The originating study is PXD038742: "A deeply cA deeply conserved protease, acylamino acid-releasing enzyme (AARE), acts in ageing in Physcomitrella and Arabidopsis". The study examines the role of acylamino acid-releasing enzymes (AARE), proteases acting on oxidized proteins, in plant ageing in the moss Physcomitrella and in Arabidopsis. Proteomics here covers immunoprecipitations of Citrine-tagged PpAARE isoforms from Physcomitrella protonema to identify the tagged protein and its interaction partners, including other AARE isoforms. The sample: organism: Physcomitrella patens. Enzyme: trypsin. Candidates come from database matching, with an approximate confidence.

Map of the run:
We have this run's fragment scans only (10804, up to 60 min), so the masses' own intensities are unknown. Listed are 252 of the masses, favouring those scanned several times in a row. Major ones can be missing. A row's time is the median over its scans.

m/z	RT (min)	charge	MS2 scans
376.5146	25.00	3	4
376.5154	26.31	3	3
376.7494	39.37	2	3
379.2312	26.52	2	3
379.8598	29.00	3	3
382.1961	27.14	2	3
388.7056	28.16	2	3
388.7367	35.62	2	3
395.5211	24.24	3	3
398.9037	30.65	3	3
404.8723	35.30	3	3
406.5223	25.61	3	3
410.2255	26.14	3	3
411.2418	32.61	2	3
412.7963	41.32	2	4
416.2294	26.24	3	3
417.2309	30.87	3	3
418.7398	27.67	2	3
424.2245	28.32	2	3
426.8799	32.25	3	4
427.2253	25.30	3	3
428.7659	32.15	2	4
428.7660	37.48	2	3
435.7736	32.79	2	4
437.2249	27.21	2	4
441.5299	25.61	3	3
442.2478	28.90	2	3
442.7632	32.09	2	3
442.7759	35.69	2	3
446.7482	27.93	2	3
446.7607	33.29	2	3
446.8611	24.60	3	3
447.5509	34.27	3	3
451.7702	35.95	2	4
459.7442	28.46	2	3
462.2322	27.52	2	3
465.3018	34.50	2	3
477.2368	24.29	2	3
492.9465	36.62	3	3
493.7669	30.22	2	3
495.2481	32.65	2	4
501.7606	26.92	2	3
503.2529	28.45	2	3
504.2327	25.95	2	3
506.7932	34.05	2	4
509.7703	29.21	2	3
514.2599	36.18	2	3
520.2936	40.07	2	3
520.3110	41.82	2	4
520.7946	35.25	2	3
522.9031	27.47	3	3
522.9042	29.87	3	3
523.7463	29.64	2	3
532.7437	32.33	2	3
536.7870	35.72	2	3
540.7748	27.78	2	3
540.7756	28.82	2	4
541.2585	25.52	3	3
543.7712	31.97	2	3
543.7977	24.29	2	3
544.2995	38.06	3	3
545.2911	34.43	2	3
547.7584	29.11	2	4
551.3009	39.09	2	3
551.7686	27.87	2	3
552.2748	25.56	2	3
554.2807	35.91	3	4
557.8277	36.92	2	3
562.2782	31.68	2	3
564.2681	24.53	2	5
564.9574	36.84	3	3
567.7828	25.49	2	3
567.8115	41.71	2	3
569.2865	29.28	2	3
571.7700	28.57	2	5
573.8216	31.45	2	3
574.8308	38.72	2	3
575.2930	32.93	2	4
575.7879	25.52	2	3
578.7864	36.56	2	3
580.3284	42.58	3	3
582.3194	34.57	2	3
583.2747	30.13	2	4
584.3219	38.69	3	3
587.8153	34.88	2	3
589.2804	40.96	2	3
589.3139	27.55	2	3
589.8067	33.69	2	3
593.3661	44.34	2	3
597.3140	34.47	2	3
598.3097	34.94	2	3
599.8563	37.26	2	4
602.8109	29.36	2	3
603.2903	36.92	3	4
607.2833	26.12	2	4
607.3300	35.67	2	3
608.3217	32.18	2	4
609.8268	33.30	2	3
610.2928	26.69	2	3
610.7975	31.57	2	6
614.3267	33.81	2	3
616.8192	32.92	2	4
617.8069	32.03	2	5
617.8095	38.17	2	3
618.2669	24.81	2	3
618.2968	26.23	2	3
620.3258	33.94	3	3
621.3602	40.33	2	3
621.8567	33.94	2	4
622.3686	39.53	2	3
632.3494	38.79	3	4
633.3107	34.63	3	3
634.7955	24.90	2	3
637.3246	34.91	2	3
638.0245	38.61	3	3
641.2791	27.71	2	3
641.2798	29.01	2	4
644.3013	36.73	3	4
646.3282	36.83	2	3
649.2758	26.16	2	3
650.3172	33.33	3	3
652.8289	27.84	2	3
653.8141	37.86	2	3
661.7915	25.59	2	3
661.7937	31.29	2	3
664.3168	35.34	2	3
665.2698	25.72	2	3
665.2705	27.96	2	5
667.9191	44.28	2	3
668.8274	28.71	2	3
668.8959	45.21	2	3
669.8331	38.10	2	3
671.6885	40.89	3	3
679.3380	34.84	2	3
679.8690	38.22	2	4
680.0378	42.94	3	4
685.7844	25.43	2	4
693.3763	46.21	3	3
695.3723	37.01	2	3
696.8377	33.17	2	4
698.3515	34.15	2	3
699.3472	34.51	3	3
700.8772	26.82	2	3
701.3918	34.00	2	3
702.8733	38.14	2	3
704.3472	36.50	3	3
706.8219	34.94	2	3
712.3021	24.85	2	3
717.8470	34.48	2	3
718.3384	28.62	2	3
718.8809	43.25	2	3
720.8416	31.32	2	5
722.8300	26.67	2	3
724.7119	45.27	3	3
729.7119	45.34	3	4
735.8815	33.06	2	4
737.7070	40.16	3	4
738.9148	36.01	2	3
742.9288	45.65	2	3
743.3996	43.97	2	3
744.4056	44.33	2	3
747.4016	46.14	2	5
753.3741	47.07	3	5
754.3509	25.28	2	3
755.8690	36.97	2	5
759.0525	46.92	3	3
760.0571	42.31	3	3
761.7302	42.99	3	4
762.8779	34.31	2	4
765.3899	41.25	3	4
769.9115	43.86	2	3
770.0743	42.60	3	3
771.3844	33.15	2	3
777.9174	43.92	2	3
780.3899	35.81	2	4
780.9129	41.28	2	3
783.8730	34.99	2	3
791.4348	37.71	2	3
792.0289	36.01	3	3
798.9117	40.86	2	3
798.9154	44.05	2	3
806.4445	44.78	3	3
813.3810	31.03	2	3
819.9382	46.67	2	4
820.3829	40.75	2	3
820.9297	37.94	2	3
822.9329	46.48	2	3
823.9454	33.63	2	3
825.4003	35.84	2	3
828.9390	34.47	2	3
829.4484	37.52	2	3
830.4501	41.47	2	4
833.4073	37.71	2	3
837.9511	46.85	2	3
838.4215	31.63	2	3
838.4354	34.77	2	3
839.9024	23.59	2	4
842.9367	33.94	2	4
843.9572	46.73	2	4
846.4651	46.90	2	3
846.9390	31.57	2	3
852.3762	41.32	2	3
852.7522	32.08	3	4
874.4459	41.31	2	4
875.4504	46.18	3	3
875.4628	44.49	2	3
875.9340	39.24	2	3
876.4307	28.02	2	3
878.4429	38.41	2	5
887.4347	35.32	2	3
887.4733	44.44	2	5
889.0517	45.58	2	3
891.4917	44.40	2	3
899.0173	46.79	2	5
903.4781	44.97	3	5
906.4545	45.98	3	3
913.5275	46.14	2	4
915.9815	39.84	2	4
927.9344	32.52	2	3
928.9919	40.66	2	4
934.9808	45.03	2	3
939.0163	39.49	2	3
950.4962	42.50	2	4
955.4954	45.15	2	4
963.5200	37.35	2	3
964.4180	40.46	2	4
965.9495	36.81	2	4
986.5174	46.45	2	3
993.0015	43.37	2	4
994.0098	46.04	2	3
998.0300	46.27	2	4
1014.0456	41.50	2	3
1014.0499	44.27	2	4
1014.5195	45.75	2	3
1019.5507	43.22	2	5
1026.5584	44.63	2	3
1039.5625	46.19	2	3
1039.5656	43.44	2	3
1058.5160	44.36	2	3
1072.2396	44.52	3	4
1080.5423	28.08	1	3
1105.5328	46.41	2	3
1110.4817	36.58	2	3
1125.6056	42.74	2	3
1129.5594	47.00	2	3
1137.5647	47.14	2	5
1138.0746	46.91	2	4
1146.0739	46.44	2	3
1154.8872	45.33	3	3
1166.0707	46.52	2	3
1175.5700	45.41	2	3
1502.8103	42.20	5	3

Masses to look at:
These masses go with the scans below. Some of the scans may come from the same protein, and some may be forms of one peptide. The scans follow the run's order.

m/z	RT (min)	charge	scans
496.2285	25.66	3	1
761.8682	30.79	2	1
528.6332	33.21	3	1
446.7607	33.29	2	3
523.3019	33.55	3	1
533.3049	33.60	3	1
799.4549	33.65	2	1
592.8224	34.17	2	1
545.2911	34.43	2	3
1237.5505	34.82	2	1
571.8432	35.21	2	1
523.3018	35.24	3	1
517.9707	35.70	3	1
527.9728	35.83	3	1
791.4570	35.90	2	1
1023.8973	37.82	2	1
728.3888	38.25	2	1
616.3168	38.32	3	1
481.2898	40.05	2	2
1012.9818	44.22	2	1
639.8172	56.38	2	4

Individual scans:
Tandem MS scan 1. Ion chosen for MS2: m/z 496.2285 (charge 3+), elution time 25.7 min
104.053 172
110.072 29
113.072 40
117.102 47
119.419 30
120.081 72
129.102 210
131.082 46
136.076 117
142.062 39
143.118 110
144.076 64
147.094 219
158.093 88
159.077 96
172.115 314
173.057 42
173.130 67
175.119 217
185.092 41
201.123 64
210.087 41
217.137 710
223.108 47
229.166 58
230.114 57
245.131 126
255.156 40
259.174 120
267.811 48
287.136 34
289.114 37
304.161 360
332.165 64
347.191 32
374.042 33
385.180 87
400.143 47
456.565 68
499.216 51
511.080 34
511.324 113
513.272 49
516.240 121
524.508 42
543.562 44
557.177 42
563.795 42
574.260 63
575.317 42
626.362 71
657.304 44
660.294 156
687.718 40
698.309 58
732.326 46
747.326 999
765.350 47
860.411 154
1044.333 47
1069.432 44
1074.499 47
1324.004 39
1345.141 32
Fragment annotation: nothing assigned
Top candidate: none found
Seems to contain ions of: MLSGSPDER/2 at m/z 496.23, with y(1) 175.119 | b(2) 245.131 | y(2) 304.161 | b(3) 332.165 | y(4) 516.240 | y(6) 660.294 | y(7) 747.326 | y(8) 860.411

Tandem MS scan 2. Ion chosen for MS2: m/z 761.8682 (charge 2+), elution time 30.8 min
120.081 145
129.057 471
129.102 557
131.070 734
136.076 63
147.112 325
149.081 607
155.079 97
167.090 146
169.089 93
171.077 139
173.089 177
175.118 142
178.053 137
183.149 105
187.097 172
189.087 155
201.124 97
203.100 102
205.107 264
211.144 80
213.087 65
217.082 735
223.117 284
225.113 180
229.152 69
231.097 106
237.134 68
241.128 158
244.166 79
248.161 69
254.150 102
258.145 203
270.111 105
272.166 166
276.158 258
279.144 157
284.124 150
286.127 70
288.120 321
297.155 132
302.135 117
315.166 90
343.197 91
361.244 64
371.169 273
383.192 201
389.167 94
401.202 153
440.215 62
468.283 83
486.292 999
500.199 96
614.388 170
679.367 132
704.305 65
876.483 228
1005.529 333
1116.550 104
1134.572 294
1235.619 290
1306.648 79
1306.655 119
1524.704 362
Fragment annotation: y(1) 147.112 | y(2) 276.158 | y(4) 486.292 | y(5) 614.388 | y(7) 876.483 | y(8) 1005.529 | y(9) 1134.572 | y(10) 1235.619 | y(11) 1306.655 | b(2) 217.082 | b(3) 288.120 | b(4) 389.167 | y(1)-H2O 129.102 | y(2)-H2O 258.145 | y(4)-H2O 468.283 | y(9)-H2O 1116.550 | b(3)-H2O 270.111 | b(5)-H2O 500.199 | a(2) 189.087 | internal ATE-H2O 284.124 | internal ATE 302.135 | imm(F) 120.081
Top candidate: TDATEEDFKPIEK (99%)

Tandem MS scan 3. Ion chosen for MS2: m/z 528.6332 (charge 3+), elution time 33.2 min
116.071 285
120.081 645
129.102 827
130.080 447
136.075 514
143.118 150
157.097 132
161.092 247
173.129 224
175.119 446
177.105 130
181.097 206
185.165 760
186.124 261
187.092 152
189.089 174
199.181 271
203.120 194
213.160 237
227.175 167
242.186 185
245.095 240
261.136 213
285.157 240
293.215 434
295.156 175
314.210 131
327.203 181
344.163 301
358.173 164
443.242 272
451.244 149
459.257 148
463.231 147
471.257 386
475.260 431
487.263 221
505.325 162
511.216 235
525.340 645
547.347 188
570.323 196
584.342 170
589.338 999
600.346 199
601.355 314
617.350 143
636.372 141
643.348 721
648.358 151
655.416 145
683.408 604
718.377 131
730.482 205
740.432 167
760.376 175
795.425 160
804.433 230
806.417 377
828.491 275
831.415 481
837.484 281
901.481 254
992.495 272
Fragment annotation: y(3)++ 173.129 | y(5) 589.338 | y(7) 804.433 | y(8) 901.481 | y(8)++ 451.244 | b(2) 213.160 | b(6) 570.323 | b(7) 683.408 | y(1)-H2O 129.102 | y(4)-NH3 475.260 | y(5)-CH4SO 525.340 | y(7)-CH4SO 740.432 | y(8)-CH4SO 837.484 | a(2) 185.165 | a(3) 242.186 | a(7) 655.416 | internal PM[Oxidation]V 344.163 | internal GKGD 358.173
Top candidate: VLGKGDLPSQPM[Oxidation]VVK (90%)

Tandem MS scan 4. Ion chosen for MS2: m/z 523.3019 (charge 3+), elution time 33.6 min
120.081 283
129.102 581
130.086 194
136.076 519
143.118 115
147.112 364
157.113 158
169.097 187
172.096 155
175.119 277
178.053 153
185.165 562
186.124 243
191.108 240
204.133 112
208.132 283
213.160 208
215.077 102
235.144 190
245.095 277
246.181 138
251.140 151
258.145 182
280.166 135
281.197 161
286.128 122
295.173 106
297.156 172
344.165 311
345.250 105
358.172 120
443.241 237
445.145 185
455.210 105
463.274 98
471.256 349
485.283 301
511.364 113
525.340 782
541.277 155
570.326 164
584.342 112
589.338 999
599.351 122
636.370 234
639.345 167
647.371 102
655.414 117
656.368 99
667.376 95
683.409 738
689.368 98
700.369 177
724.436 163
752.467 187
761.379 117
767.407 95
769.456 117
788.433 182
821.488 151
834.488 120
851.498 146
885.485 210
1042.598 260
Fragment annotation: y(1) 147.112 | y(2) 246.181 | y(3) 345.250 | y(5) 589.338 | y(5)++ 295.173 | y(7) 788.433 | y(8) 885.485 | b(2) 213.160 | b(6) 570.326 | b(7) 683.409 | b(9) 851.498 | y(1)-H2O 129.102 | y(1)-NH3 130.086 | y(5)-CH4SO 525.340 | y(6)-NH3 700.369 | y(7)-CH4SO 724.436 | y(8)-CH4SO 821.488 | a(2) 185.165 | a(7) 655.414 | internal PAQ 297.156 | internal PM[Oxidation]V 344.165 | internal GKGD 358.172
Top candidate: VLGKGDLPAQPM[Oxidation]VVK (99%)

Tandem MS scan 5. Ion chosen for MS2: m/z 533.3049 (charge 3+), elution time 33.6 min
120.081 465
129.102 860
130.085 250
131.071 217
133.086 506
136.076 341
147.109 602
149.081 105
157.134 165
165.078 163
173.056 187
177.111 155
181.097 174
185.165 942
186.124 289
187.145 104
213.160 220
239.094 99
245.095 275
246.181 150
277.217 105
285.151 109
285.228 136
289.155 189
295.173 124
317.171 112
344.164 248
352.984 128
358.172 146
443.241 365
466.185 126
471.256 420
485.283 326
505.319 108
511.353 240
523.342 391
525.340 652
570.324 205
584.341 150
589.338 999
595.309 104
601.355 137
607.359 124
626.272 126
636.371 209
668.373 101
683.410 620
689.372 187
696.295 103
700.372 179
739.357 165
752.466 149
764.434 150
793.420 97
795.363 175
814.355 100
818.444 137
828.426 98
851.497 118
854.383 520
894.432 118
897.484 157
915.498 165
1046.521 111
Fragment annotation: y(2) 246.181 | y(5) 589.338 | y(5)++ 295.173 | y(7) 818.444 | y(8) 915.498 | b(2) 213.160 | b(6) 570.324 | b(7) 683.410 | y(1)-H2O 129.102 | y(1)-NH3 130.085 | y(5)-CH4SO 525.340 | y(6)-NH3 700.372 | y(8)-CH4SO 851.497 | y(8)-H2O 897.484 | a(2) 185.165 | internal PM[Oxidation]V 344.164 | internal GKGD 358.172
Top candidate: VLGKGDLPTQPM[Oxidation]VVK (90%)

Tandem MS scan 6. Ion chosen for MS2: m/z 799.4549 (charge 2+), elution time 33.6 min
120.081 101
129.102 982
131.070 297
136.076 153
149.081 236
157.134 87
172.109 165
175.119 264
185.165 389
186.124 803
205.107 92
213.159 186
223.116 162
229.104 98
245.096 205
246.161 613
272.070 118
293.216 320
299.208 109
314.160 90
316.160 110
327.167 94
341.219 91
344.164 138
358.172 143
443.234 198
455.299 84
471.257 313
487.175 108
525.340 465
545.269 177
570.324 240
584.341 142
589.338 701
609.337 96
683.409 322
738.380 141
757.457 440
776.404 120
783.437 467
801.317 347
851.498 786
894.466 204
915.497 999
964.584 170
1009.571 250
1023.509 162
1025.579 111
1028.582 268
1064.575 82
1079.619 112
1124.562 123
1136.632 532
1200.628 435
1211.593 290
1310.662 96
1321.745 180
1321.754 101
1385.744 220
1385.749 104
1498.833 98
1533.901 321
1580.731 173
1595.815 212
Same neutral mass as scan 5, in a different charge state and at about the same time. The peaks in common include scan 5's b(2), b(6), b(7), y(5) and y(8).
Fragment annotation: y(5) 589.338 | y(8) 915.497 | y(9) 1028.582 | y(11) 1200.628 | y(13) 1385.744 | y(14) 1498.833 | b(2) 213.159 | b(5) 455.299 | b(6) 570.324 | b(7) 683.409 | b(10) 1009.571 | y(1)-H2O 129.102 | y(5)-CH4SO 525.340 | y(8)-CH4SO 851.498 | y(9)-CH4SO 964.584 | y(11)-CH4SO 1136.632 | y(13)-CH4SO 1321.745 | a(2) 185.165 | internal LGK 299.208 | internal PTQ 327.167 | internal PM[Oxidation]V 344.164 | internal GKGD 358.172 | internal PM[Oxidation]VV 443.234
Top candidate: VLGKGDLPTQPM[Oxidation]VVK (99%)

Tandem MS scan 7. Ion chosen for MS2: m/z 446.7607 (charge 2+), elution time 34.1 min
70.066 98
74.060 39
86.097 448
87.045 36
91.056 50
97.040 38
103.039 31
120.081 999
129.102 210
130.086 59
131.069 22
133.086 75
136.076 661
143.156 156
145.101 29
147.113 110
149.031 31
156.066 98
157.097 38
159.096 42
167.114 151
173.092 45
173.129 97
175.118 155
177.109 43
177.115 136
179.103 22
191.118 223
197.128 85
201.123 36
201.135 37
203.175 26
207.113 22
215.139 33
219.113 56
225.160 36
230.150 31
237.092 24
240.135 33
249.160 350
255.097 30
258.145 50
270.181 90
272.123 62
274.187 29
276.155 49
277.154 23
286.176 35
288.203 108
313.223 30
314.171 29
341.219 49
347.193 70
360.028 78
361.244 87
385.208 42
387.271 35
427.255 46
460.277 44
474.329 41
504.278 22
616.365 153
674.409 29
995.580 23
Fragment annotation: y(1) 147.113 | y(2) 276.155 | y(3) 347.193 | y(4) 460.277 | y(6) 616.365 | b(2) 277.154 | y(1)-H2O 129.102 | y(1)-NH3 130.086 | y(2)-H2O 258.145 | a(2) 249.160 | internal LGV 270.181 | internal LAE 314.171 | internal GVLA 341.219 | imm(L/I) 86.097 | imm(Y) 136.076
Top candidate: YLGVLAEK (99%)

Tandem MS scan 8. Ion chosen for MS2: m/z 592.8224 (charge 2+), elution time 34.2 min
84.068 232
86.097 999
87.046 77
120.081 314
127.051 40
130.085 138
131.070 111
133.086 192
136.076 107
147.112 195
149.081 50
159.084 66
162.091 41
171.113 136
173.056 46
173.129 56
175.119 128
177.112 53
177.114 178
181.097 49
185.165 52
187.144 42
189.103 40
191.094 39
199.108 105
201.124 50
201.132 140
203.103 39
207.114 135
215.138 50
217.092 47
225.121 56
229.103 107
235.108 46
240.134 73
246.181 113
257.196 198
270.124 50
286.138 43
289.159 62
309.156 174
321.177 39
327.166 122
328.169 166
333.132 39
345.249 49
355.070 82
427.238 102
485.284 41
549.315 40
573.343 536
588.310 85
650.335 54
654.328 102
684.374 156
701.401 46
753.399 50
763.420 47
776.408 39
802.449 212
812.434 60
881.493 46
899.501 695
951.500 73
Fragment annotation: y(1) 147.112 | y(2) 246.181 | y(3) 345.249 | y(5) 573.343 | y(6) 701.401 | y(7) 802.449 | y(8) 899.501 | b(2) 173.056 | b(3) 286.138 | y(1)-NH3 130.085 | y(6)-NH3 684.374 | y(8)-H2O 881.493 | internal PT-CO 171.113 | internal PT-H2O 181.097 | internal PT 199.108 | internal PM 229.103 | internal PTQ-H2O 309.156 | internal PTQ 327.166 | internal PMV 328.169 | internal PMVV 427.238 | internal PTQPMV 654.328 | imm(L/I) 86.097
Top candidate: GDLPTQPMVVK (99%)

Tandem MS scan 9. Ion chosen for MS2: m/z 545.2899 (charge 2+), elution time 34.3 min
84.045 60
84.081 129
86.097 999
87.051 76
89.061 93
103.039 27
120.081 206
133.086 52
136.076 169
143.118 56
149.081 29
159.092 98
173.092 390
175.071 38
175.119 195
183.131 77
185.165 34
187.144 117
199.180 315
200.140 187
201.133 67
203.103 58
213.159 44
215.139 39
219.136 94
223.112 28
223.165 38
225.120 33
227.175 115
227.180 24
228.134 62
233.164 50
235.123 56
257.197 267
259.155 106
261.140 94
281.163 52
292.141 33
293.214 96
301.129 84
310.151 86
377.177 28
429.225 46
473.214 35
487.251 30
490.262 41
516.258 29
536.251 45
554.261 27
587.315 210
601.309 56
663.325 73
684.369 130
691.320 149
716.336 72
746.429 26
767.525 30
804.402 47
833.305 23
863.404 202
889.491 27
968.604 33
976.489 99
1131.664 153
Fragment annotation: y(2) 173.092 | y(3) 310.151 | y(4) 473.214 | y(5) 601.309 | y(6) 716.336 | y(7) 863.404 | y(8) 976.489 | b(2) 227.175 | y(3)-H2O 292.141 | a(2) 199.180 | internal YH 301.129 | internal KYH 429.225 | internal FDKY 554.261 | imm(K-NH3) 84.081 | imm(L/I) 86.097 | imm(F) 120.081 | imm(Y) 136.076
Top candidate: ILFDKYHPG (99%)

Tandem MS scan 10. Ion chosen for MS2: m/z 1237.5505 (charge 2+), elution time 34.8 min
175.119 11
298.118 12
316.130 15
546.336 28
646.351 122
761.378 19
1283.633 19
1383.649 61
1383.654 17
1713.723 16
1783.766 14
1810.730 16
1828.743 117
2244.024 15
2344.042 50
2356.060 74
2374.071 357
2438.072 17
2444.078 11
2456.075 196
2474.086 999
Fragment annotation: nothing assigned
Top candidate: unknown

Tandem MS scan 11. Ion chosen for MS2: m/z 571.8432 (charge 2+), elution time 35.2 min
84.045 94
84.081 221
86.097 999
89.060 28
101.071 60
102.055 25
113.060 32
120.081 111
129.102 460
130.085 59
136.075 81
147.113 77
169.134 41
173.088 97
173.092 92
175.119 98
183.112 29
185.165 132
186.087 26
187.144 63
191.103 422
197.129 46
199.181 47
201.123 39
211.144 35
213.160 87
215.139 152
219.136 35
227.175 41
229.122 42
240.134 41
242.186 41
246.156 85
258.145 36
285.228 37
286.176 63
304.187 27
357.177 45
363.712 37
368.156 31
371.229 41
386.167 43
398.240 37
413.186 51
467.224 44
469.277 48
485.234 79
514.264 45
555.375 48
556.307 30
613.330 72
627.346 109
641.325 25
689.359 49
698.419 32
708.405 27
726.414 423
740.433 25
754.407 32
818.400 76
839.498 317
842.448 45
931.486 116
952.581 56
Fragment annotation: y(2) 191.103 | y(3) 304.187 | b(2) 242.186 | b(3) 371.229 | b(6) 556.307 | b(7) 627.346 | b(8) 726.414 | b(8)++ 363.712 | b(9) 839.498 | b(10) 952.581 | y(2)-H2O 173.092 | y(3)-H2O 286.176 | b(8)-H2O 708.405 | a(8) 698.419 | internal VI-CO 185.165 | internal AGG 186.087 | internal LT-CO 187.144 | internal LT-H2O 197.129 | internal IL-CO 199.181 | internal VI 213.160 | internal LT 215.139 | internal IL 227.175 | internal KE-H2O 240.134 | internal KE 258.145 | imm(E-H2O) 84.045 | imm(K-NH3) 84.081 | imm(L/I) 86.097 | imm(E) 102.055
Top candidate: IKEAGGAVILTA (50%); else LKEAGGAVILTA (50%)
The I/L forms fit the peaks equally well.

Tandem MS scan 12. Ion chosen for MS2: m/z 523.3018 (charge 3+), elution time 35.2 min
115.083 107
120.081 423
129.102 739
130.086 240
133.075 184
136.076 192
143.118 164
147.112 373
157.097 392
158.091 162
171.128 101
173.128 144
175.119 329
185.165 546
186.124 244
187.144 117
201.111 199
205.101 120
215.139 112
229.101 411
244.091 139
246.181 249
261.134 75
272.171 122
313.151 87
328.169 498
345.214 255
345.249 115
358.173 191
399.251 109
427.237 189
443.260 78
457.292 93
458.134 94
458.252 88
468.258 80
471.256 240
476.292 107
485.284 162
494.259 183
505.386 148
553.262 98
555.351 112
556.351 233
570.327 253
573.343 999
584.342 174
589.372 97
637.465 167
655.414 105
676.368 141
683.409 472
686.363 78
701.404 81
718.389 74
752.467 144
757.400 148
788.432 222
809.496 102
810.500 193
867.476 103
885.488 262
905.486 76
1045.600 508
Against scan 3, the neutral mass is about 15.99 Da lighter. Recurring here: scan 3's b(6), b(7) and y(3)++. Shifted by that mass: that scan's y(5) to 573.343, y(7) to 788.432, y(8) to 885.488.
Fragment annotation: y(1) 147.112 | y(2) 246.181 | y(3) 345.249 | y(3)++ 173.128 | y(4) 476.292 | y(5) 573.343 | y(6) 701.404 | y(7) 788.432 | y(8) 885.488 | b(6) 570.327 | b(7) 683.409 | y(1)-H2O 129.102 | y(1)-NH3 130.086 | y(2)-NH3++ 115.083 | a(2) 185.165 | a(7) 655.414 | internal PSQ 313.151 | internal PMV 328.169 | internal GKGD 358.173 | internal PMVV 427.237
Top candidate: VLGKGDLPSQPMVVK (98%)

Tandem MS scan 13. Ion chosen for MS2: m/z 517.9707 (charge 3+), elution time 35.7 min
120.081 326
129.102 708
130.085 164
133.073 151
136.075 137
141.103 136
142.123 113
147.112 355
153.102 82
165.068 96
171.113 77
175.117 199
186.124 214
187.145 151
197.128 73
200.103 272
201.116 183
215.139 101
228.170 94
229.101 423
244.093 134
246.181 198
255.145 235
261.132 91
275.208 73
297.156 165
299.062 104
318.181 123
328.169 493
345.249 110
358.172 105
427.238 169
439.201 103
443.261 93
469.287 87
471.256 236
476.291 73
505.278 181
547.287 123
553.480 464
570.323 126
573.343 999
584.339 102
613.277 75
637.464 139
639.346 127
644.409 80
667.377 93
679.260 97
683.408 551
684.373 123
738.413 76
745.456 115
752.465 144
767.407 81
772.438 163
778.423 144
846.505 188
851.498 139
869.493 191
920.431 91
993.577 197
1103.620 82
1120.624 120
Compared with scan 4, the neutral mass is about 15.99 Da lighter. Shared peaks include scan 4's b(6), b(7), b(9), y(1), y(2) and y(3). Moved by the same mass: that scan's y(5) to 573.343, y(7) to 772.438, y(8) to 869.493.
Fragment annotation: y(1) 147.112 | y(2) 246.181 | y(3) 345.249 | y(4) 476.291 | y(5) 573.343 | y(7) 772.438 | y(8) 869.493 | b(6) 570.323 | b(7) 683.408 | b(9) 851.498 | y(1)-H2O 129.102 | y(1)-NH3 130.085 | y(2)-H2O 228.170 | y(6)-NH3 684.373 | internal PAQ 297.156 | internal PMV 328.169 | internal GKGD 358.172 | internal PMVV 427.238
Top candidate: VLGKGDLPAQPMVVK (99%)
Another precursor seems to contribute: LTVDQFTTNGVVKK/3 at m/z 517.29, with b(2) 215.139 | y(2) 275.208 | y(6) 644.409 | y(7) 745.456 | y(8) 846.505 | y(9) 993.577

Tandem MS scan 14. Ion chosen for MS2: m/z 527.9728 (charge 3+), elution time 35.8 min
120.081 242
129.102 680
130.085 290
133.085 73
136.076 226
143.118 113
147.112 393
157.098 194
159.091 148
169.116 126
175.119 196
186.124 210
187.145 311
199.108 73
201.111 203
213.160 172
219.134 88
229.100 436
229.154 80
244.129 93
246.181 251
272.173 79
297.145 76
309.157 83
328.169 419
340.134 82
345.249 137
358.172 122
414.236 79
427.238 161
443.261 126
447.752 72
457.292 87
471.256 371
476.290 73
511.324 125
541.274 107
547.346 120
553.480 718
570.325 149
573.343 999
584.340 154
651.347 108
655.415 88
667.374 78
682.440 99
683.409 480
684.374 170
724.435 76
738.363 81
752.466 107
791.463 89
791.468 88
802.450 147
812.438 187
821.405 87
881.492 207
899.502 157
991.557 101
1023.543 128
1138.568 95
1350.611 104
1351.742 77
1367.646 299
Relative to scan 5, the neutral mass is about 16.00 Da lighter. Shared peaks include that scan's b(2), b(6), b(7) and y(2). Shifted by that mass: scan 5's y(5) to 573.343, y(7) to 802.450, y(8) to 899.502.
Fragment annotation: y(1) 147.112 | y(2) 246.181 | y(3) 345.249 | y(4) 476.290 | y(5) 573.343 | y(7) 802.450 | y(8) 899.502 | b(2) 213.160 | b(6) 570.325 | b(7) 683.409 | y(1)-H2O 129.102 | y(1)-NH3 130.085 | y(2)-NH3 229.154 | y(6)-NH3 684.374 | y(13)-H2O 1351.742 | b(10)-H2O 991.557 | a(7) 655.415 | internal PMV 328.169 | internal GKGD 358.172 | internal KGDL 414.236 | internal PMVV 427.238
Top candidate: VLGKGDLPTQPMVVK (99%)

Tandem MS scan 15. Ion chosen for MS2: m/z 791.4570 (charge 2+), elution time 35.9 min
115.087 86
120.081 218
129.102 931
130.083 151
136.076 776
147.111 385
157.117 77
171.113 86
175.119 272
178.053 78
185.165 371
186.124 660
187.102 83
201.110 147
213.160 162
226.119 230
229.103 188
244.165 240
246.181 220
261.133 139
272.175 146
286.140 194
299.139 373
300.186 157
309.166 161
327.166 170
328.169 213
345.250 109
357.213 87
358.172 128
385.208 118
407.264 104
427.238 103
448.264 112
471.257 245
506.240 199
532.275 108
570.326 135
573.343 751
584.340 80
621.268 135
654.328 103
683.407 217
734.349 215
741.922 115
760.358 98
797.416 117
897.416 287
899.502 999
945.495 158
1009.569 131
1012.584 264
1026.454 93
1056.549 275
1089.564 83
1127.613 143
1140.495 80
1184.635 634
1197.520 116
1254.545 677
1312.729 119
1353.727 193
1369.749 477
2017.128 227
The same neutral mass as scan 14, in a different charge state and at about the same time. Shared peaks include that scan's b(2), b(6), b(7), y(1), y(2), y(3), y(5) and y(8).
Fragment annotation: y(1) 147.111 | y(2) 246.181 | y(3) 345.250 | y(5) 573.343 | y(8) 899.502 | y(9) 1012.584 | y(10) 1127.613 | y(11) 1184.635 | y(12) 1312.729 | y(13) 1369.749 | y(14)++ 741.922 | b(2) 213.160 | b(6) 570.326 | b(7) 683.407 | b(10) 1009.569 | y(1)-H2O 129.102 | a(2) 185.165 | internal GDL 286.140 | internal PTQ 327.166 | internal PMV 328.169 | internal GKGD 358.172 | internal PMVV 427.238 | internal PTQPMV 654.328
Top candidate: VLGKGDLPTQPMVVK (99%)

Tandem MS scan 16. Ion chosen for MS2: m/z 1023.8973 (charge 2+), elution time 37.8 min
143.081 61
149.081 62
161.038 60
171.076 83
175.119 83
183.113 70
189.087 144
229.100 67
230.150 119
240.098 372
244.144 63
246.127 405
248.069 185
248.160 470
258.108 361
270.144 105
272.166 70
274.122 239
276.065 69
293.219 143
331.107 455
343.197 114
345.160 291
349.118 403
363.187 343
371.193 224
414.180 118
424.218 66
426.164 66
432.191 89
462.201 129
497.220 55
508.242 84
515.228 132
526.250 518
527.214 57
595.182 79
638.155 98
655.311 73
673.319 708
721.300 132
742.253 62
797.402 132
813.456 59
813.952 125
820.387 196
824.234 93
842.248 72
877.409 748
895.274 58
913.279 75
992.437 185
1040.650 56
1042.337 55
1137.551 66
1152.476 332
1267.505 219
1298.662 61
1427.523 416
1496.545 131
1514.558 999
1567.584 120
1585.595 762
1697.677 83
Fragment annotation: y(2) 248.160 | y(3) 363.187 | y(4) 526.250 | y(5) 673.319 | y(6) 820.387 | y(7) 877.409 | y(8) 992.437 | y(9) 1152.476 | y(11) 1427.523 | y(12) 1514.558 | y(13) 1585.595 | b(2) 189.087 | b(3) 349.118 | b(4) 462.201 | y(2)-H2O 230.150 | y(4)-H2O 508.242 | y(5)-H2O 655.311 | y(12)-H2O 1496.545 | y(13)-H2O 1567.584 | b(2)-H2O 171.076 | b(3)-H2O 331.107 | b(5)-H2O 515.228 | internal C[Carbamidomethyl]L-CO 246.127 | internal SC[Carbamidomethyl] 248.069 | internal C[Carbamidomethyl]L 274.122 | internal C[Carbamidomethyl]D 276.065 | internal C[Carbamidomethyl]LA 345.160 | internal FYD 426.164 | internal SC[Carbamidomethyl]LA 432.191 | internal FYDT 527.214
Top candidate: TSC[Carbamidomethyl]LASC[Carbamidomethyl]DC[Carbamidomethyl]DGFFYDTK (99%)

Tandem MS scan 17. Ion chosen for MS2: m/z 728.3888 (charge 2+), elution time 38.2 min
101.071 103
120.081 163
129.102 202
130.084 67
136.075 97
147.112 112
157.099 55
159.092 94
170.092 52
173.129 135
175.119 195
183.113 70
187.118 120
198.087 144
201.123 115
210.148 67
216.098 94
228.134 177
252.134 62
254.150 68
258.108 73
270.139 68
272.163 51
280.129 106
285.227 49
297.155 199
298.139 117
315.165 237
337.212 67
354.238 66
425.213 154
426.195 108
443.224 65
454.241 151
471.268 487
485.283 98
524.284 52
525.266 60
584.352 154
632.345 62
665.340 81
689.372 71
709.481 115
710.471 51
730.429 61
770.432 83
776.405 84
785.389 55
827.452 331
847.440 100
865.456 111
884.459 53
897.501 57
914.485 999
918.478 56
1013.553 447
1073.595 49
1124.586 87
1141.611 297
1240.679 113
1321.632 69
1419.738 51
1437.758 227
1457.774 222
Fragment annotation: y(1) 175.119 | y(4) 471.268 | y(5) 584.352 | y(6) 770.432 | y(7) 827.452 | y(8) 914.485 | y(9) 1013.553 | y(10) 1141.611 | y(11) 1240.679 | b(2) 216.098 | b(3) 315.165 | b(4) 443.224 | y(4)-NH3 454.241 | y(10)-NH3 1124.586 | b(2)-H2O 198.087 | b(3)-H2O 297.155 | b(3)-NH3 298.139 | b(4)-H2O 425.213 | b(4)-NH3 426.195 | b(5)-H2O 524.284 | b(5)-NH3 525.266 | a(1) 101.071 | internal VQ 228.134 | imm(W) 159.092
Top candidate: QSVQVSGWLPAQR (99%)

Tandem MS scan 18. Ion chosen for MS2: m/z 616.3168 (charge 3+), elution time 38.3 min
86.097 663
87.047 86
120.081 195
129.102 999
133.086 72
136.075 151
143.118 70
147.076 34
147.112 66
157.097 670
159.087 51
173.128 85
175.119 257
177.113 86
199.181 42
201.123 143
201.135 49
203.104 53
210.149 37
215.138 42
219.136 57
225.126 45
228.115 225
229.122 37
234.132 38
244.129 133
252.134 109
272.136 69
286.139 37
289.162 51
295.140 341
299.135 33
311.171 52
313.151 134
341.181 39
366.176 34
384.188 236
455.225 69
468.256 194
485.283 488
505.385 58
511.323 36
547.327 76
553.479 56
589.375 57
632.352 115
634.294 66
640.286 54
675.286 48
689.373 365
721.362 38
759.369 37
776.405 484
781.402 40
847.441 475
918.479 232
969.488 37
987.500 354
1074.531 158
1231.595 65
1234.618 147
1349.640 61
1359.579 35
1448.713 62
Fragment annotation: y(1) 175.119 | y(7) 721.362 | y(11) 1234.618 | y(12) 1349.640 | y(13) 1448.713 | y(14)++ 781.402 | b(2) 157.097 | b(3) 286.139 | a(2) 129.102 | imm(L/I) 86.097 | imm(F) 120.081
Top candidate: GVELVDERLDSPSGFAR (90%)

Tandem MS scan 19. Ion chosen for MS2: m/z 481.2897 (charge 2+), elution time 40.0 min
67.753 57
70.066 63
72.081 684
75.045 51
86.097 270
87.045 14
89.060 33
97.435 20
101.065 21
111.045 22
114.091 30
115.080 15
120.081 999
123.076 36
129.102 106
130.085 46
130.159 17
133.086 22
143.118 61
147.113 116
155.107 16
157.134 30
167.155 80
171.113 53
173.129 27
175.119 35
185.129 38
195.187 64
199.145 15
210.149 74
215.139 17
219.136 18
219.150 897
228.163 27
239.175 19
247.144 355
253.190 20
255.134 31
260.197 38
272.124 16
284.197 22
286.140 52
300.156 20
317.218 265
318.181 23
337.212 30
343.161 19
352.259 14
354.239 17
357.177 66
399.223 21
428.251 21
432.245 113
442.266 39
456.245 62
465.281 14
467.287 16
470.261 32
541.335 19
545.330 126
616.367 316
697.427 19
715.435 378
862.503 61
Fragment annotation: y(1) 147.113 | y(2) 260.197 | y(3) 317.218 | y(4) 432.245 | y(5) 545.330 | y(6) 616.367 | y(7) 715.435 | y(8) 862.503 | b(2) 247.144 | y(1)-H2O 129.102 | y(1)-NH3 130.085 | y(7)-H2O 697.427 | a(2) 219.150 | internal VA-CO 143.118 | internal AL-CO 157.134 | internal VA 171.113 | internal AL 185.129 | internal VAL 284.197 | internal LDG 286.140 | internal ALD 300.156 | internal FVA 318.181 | internal ALDG 357.177 | internal VALD 399.223 | imm(V) 72.081 | imm(L/I) 86.097 | imm(F) 120.081
Top candidate: VFVALDGLK (99%)

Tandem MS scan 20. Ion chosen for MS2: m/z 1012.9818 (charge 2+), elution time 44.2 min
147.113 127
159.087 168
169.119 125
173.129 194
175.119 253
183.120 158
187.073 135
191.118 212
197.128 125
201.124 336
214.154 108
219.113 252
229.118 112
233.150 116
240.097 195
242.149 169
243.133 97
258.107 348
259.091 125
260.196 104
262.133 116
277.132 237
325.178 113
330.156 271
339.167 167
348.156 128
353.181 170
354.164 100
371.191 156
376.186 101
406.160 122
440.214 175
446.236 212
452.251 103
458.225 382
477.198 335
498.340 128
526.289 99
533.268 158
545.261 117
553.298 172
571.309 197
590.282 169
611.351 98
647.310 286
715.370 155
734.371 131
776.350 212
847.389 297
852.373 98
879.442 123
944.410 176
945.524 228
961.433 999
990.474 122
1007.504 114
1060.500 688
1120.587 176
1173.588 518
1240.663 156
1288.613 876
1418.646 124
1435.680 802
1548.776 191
Fragment annotation: y(1) 175.119 | y(4) 446.236 | y(5) 533.268 | y(6) 647.310 | y(7) 776.350 | y(8) 847.389 | y(9) 961.433 | y(10) 1060.500 | y(11) 1173.588 | y(12) 1288.613 | y(13) 1435.680 | y(14) 1548.776 | b(2) 219.113 | b(3) 348.156 | b(4) 477.198 | b(5) 590.282 | b(7) 852.373 | y(9)-NH3 944.410 | y(13)-NH3 1418.646 | a(2) 191.118 | internal DL-CO 201.124 | internal DL 229.118 | internal EL 243.133 | internal EE 259.091 | internal LFD 376.186 | internal FEE 406.160
Top candidate: AFEELFDLVNAENSPSSR (99%)

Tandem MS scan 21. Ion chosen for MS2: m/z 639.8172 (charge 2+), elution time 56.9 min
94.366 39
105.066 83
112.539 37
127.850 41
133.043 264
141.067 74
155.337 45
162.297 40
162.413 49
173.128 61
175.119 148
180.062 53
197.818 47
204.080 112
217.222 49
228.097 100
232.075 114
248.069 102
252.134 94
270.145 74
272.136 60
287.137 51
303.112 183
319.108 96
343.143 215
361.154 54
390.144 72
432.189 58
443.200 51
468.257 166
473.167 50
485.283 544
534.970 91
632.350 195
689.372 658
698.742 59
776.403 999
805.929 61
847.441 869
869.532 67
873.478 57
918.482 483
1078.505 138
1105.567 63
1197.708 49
Fragment annotation: nothing assigned
Top candidate: no peptide assigned

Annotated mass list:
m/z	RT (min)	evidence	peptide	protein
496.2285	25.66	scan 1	unlabelled	-
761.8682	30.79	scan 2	TDATEEDFKPIEK	30S ribosomal protein S20, chloroplastic (A0A2K1IH53)
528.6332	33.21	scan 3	VLGKGDLPSQPM[Oxidation]VVK	a variant or close relative of Large ribosomal subunit protein uL15/eL18 domain-containing protein (A9U0C6)
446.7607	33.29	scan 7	YLGVLAEK	KAC2
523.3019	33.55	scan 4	VLGKGDLPAQPM[Oxidation]VVK	a variant or close relative of Large ribosomal subunit protein uL15/eL18 domain-containing protein (A9U0C6)
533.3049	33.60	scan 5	VLGKGDLPTQPM[Oxidation]VVK	Large ribosomal subunit protein uL15/eL18 domain-containing protein (A9U0C6)
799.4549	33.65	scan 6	VLGKGDLPTQPM[Oxidation]VVK	Large ribosomal subunit protein uL15/eL18 domain-containing protein (A9U0C6)
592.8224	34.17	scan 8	GDLPTQPMVVK	Large ribosomal subunit protein uL15/eL18 domain-containing protein (A9U0C6)
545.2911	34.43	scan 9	ILFDKYHPG	Large ribosomal subunit protein uL15/eL18 domain-containing protein (A9U0C6)
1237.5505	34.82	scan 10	unlabelled	-
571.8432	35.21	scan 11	IKEAGGAVILTA (I or L uncertain)	Large ribosomal subunit protein uL15/eL18 domain-containing protein (A9U0C6)
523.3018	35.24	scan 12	VLGKGDLPSQPMVVK	a variant or close relative of Large ribosomal subunit protein uL15/eL18 domain-containing protein (A9U0C6)
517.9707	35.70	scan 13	VLGKGDLPAQPMVVK	a variant or close relative of Large ribosomal subunit protein uL15/eL18 domain-containing protein (A9U0C6)
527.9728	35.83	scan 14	VLGKGDLPTQPMVVK	Large ribosomal subunit protein uL15/eL18 domain-containing protein (A9U0C6)
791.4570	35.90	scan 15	VLGKGDLPTQPMVVK	Large ribosomal subunit protein uL15/eL18 domain-containing protein (A9U0C6)
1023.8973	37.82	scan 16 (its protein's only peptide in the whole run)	TSC[Carbamidomethyl]LASC[Carbamidomethyl]DC[Carbamidomethyl]DGFFYDTK	Bulb-type lectin domain-containing protein (A0A7I4C7P8) (rests on one peptide)
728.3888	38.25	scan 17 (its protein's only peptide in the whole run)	QSVQVSGWLPAQR	chlN (rests on one peptide)
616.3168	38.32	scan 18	GVELVDERLDSPSGFAR	KAC2
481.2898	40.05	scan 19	VFVALDGLK	30S ribosomal protein S20, chloroplastic (A0A2K1IH53)
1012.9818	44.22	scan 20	AFEELFDLVNAENSPSSR	a variant or close relative of KAC2
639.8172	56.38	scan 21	unlabelled	-

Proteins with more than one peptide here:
- Scans 2 and 19: 2 peptides of 30S ribosomal protein S20, chloroplastic (LOC112276867, A0A2K1IH53, Physcomitrium patens). These scans cover residues 105-113 and 116-128 of its 184 residues.
- Scans 3, 4, 5, 6, 8, 9, 11, 12, 13, 14 and 15: 6 peptides of Large ribosomal subunit protein uL15/eL18 domain-containing protein (LOC112273486, A9U0C6, Physcomitrium patens) or of its close relatives.
- Scans 7, 18 and 20: 3 peptides of Kinesin-like protein for chloroplast movement 2 (KAC2, K0J6J7, Physcomitrium patens) or of its close relatives.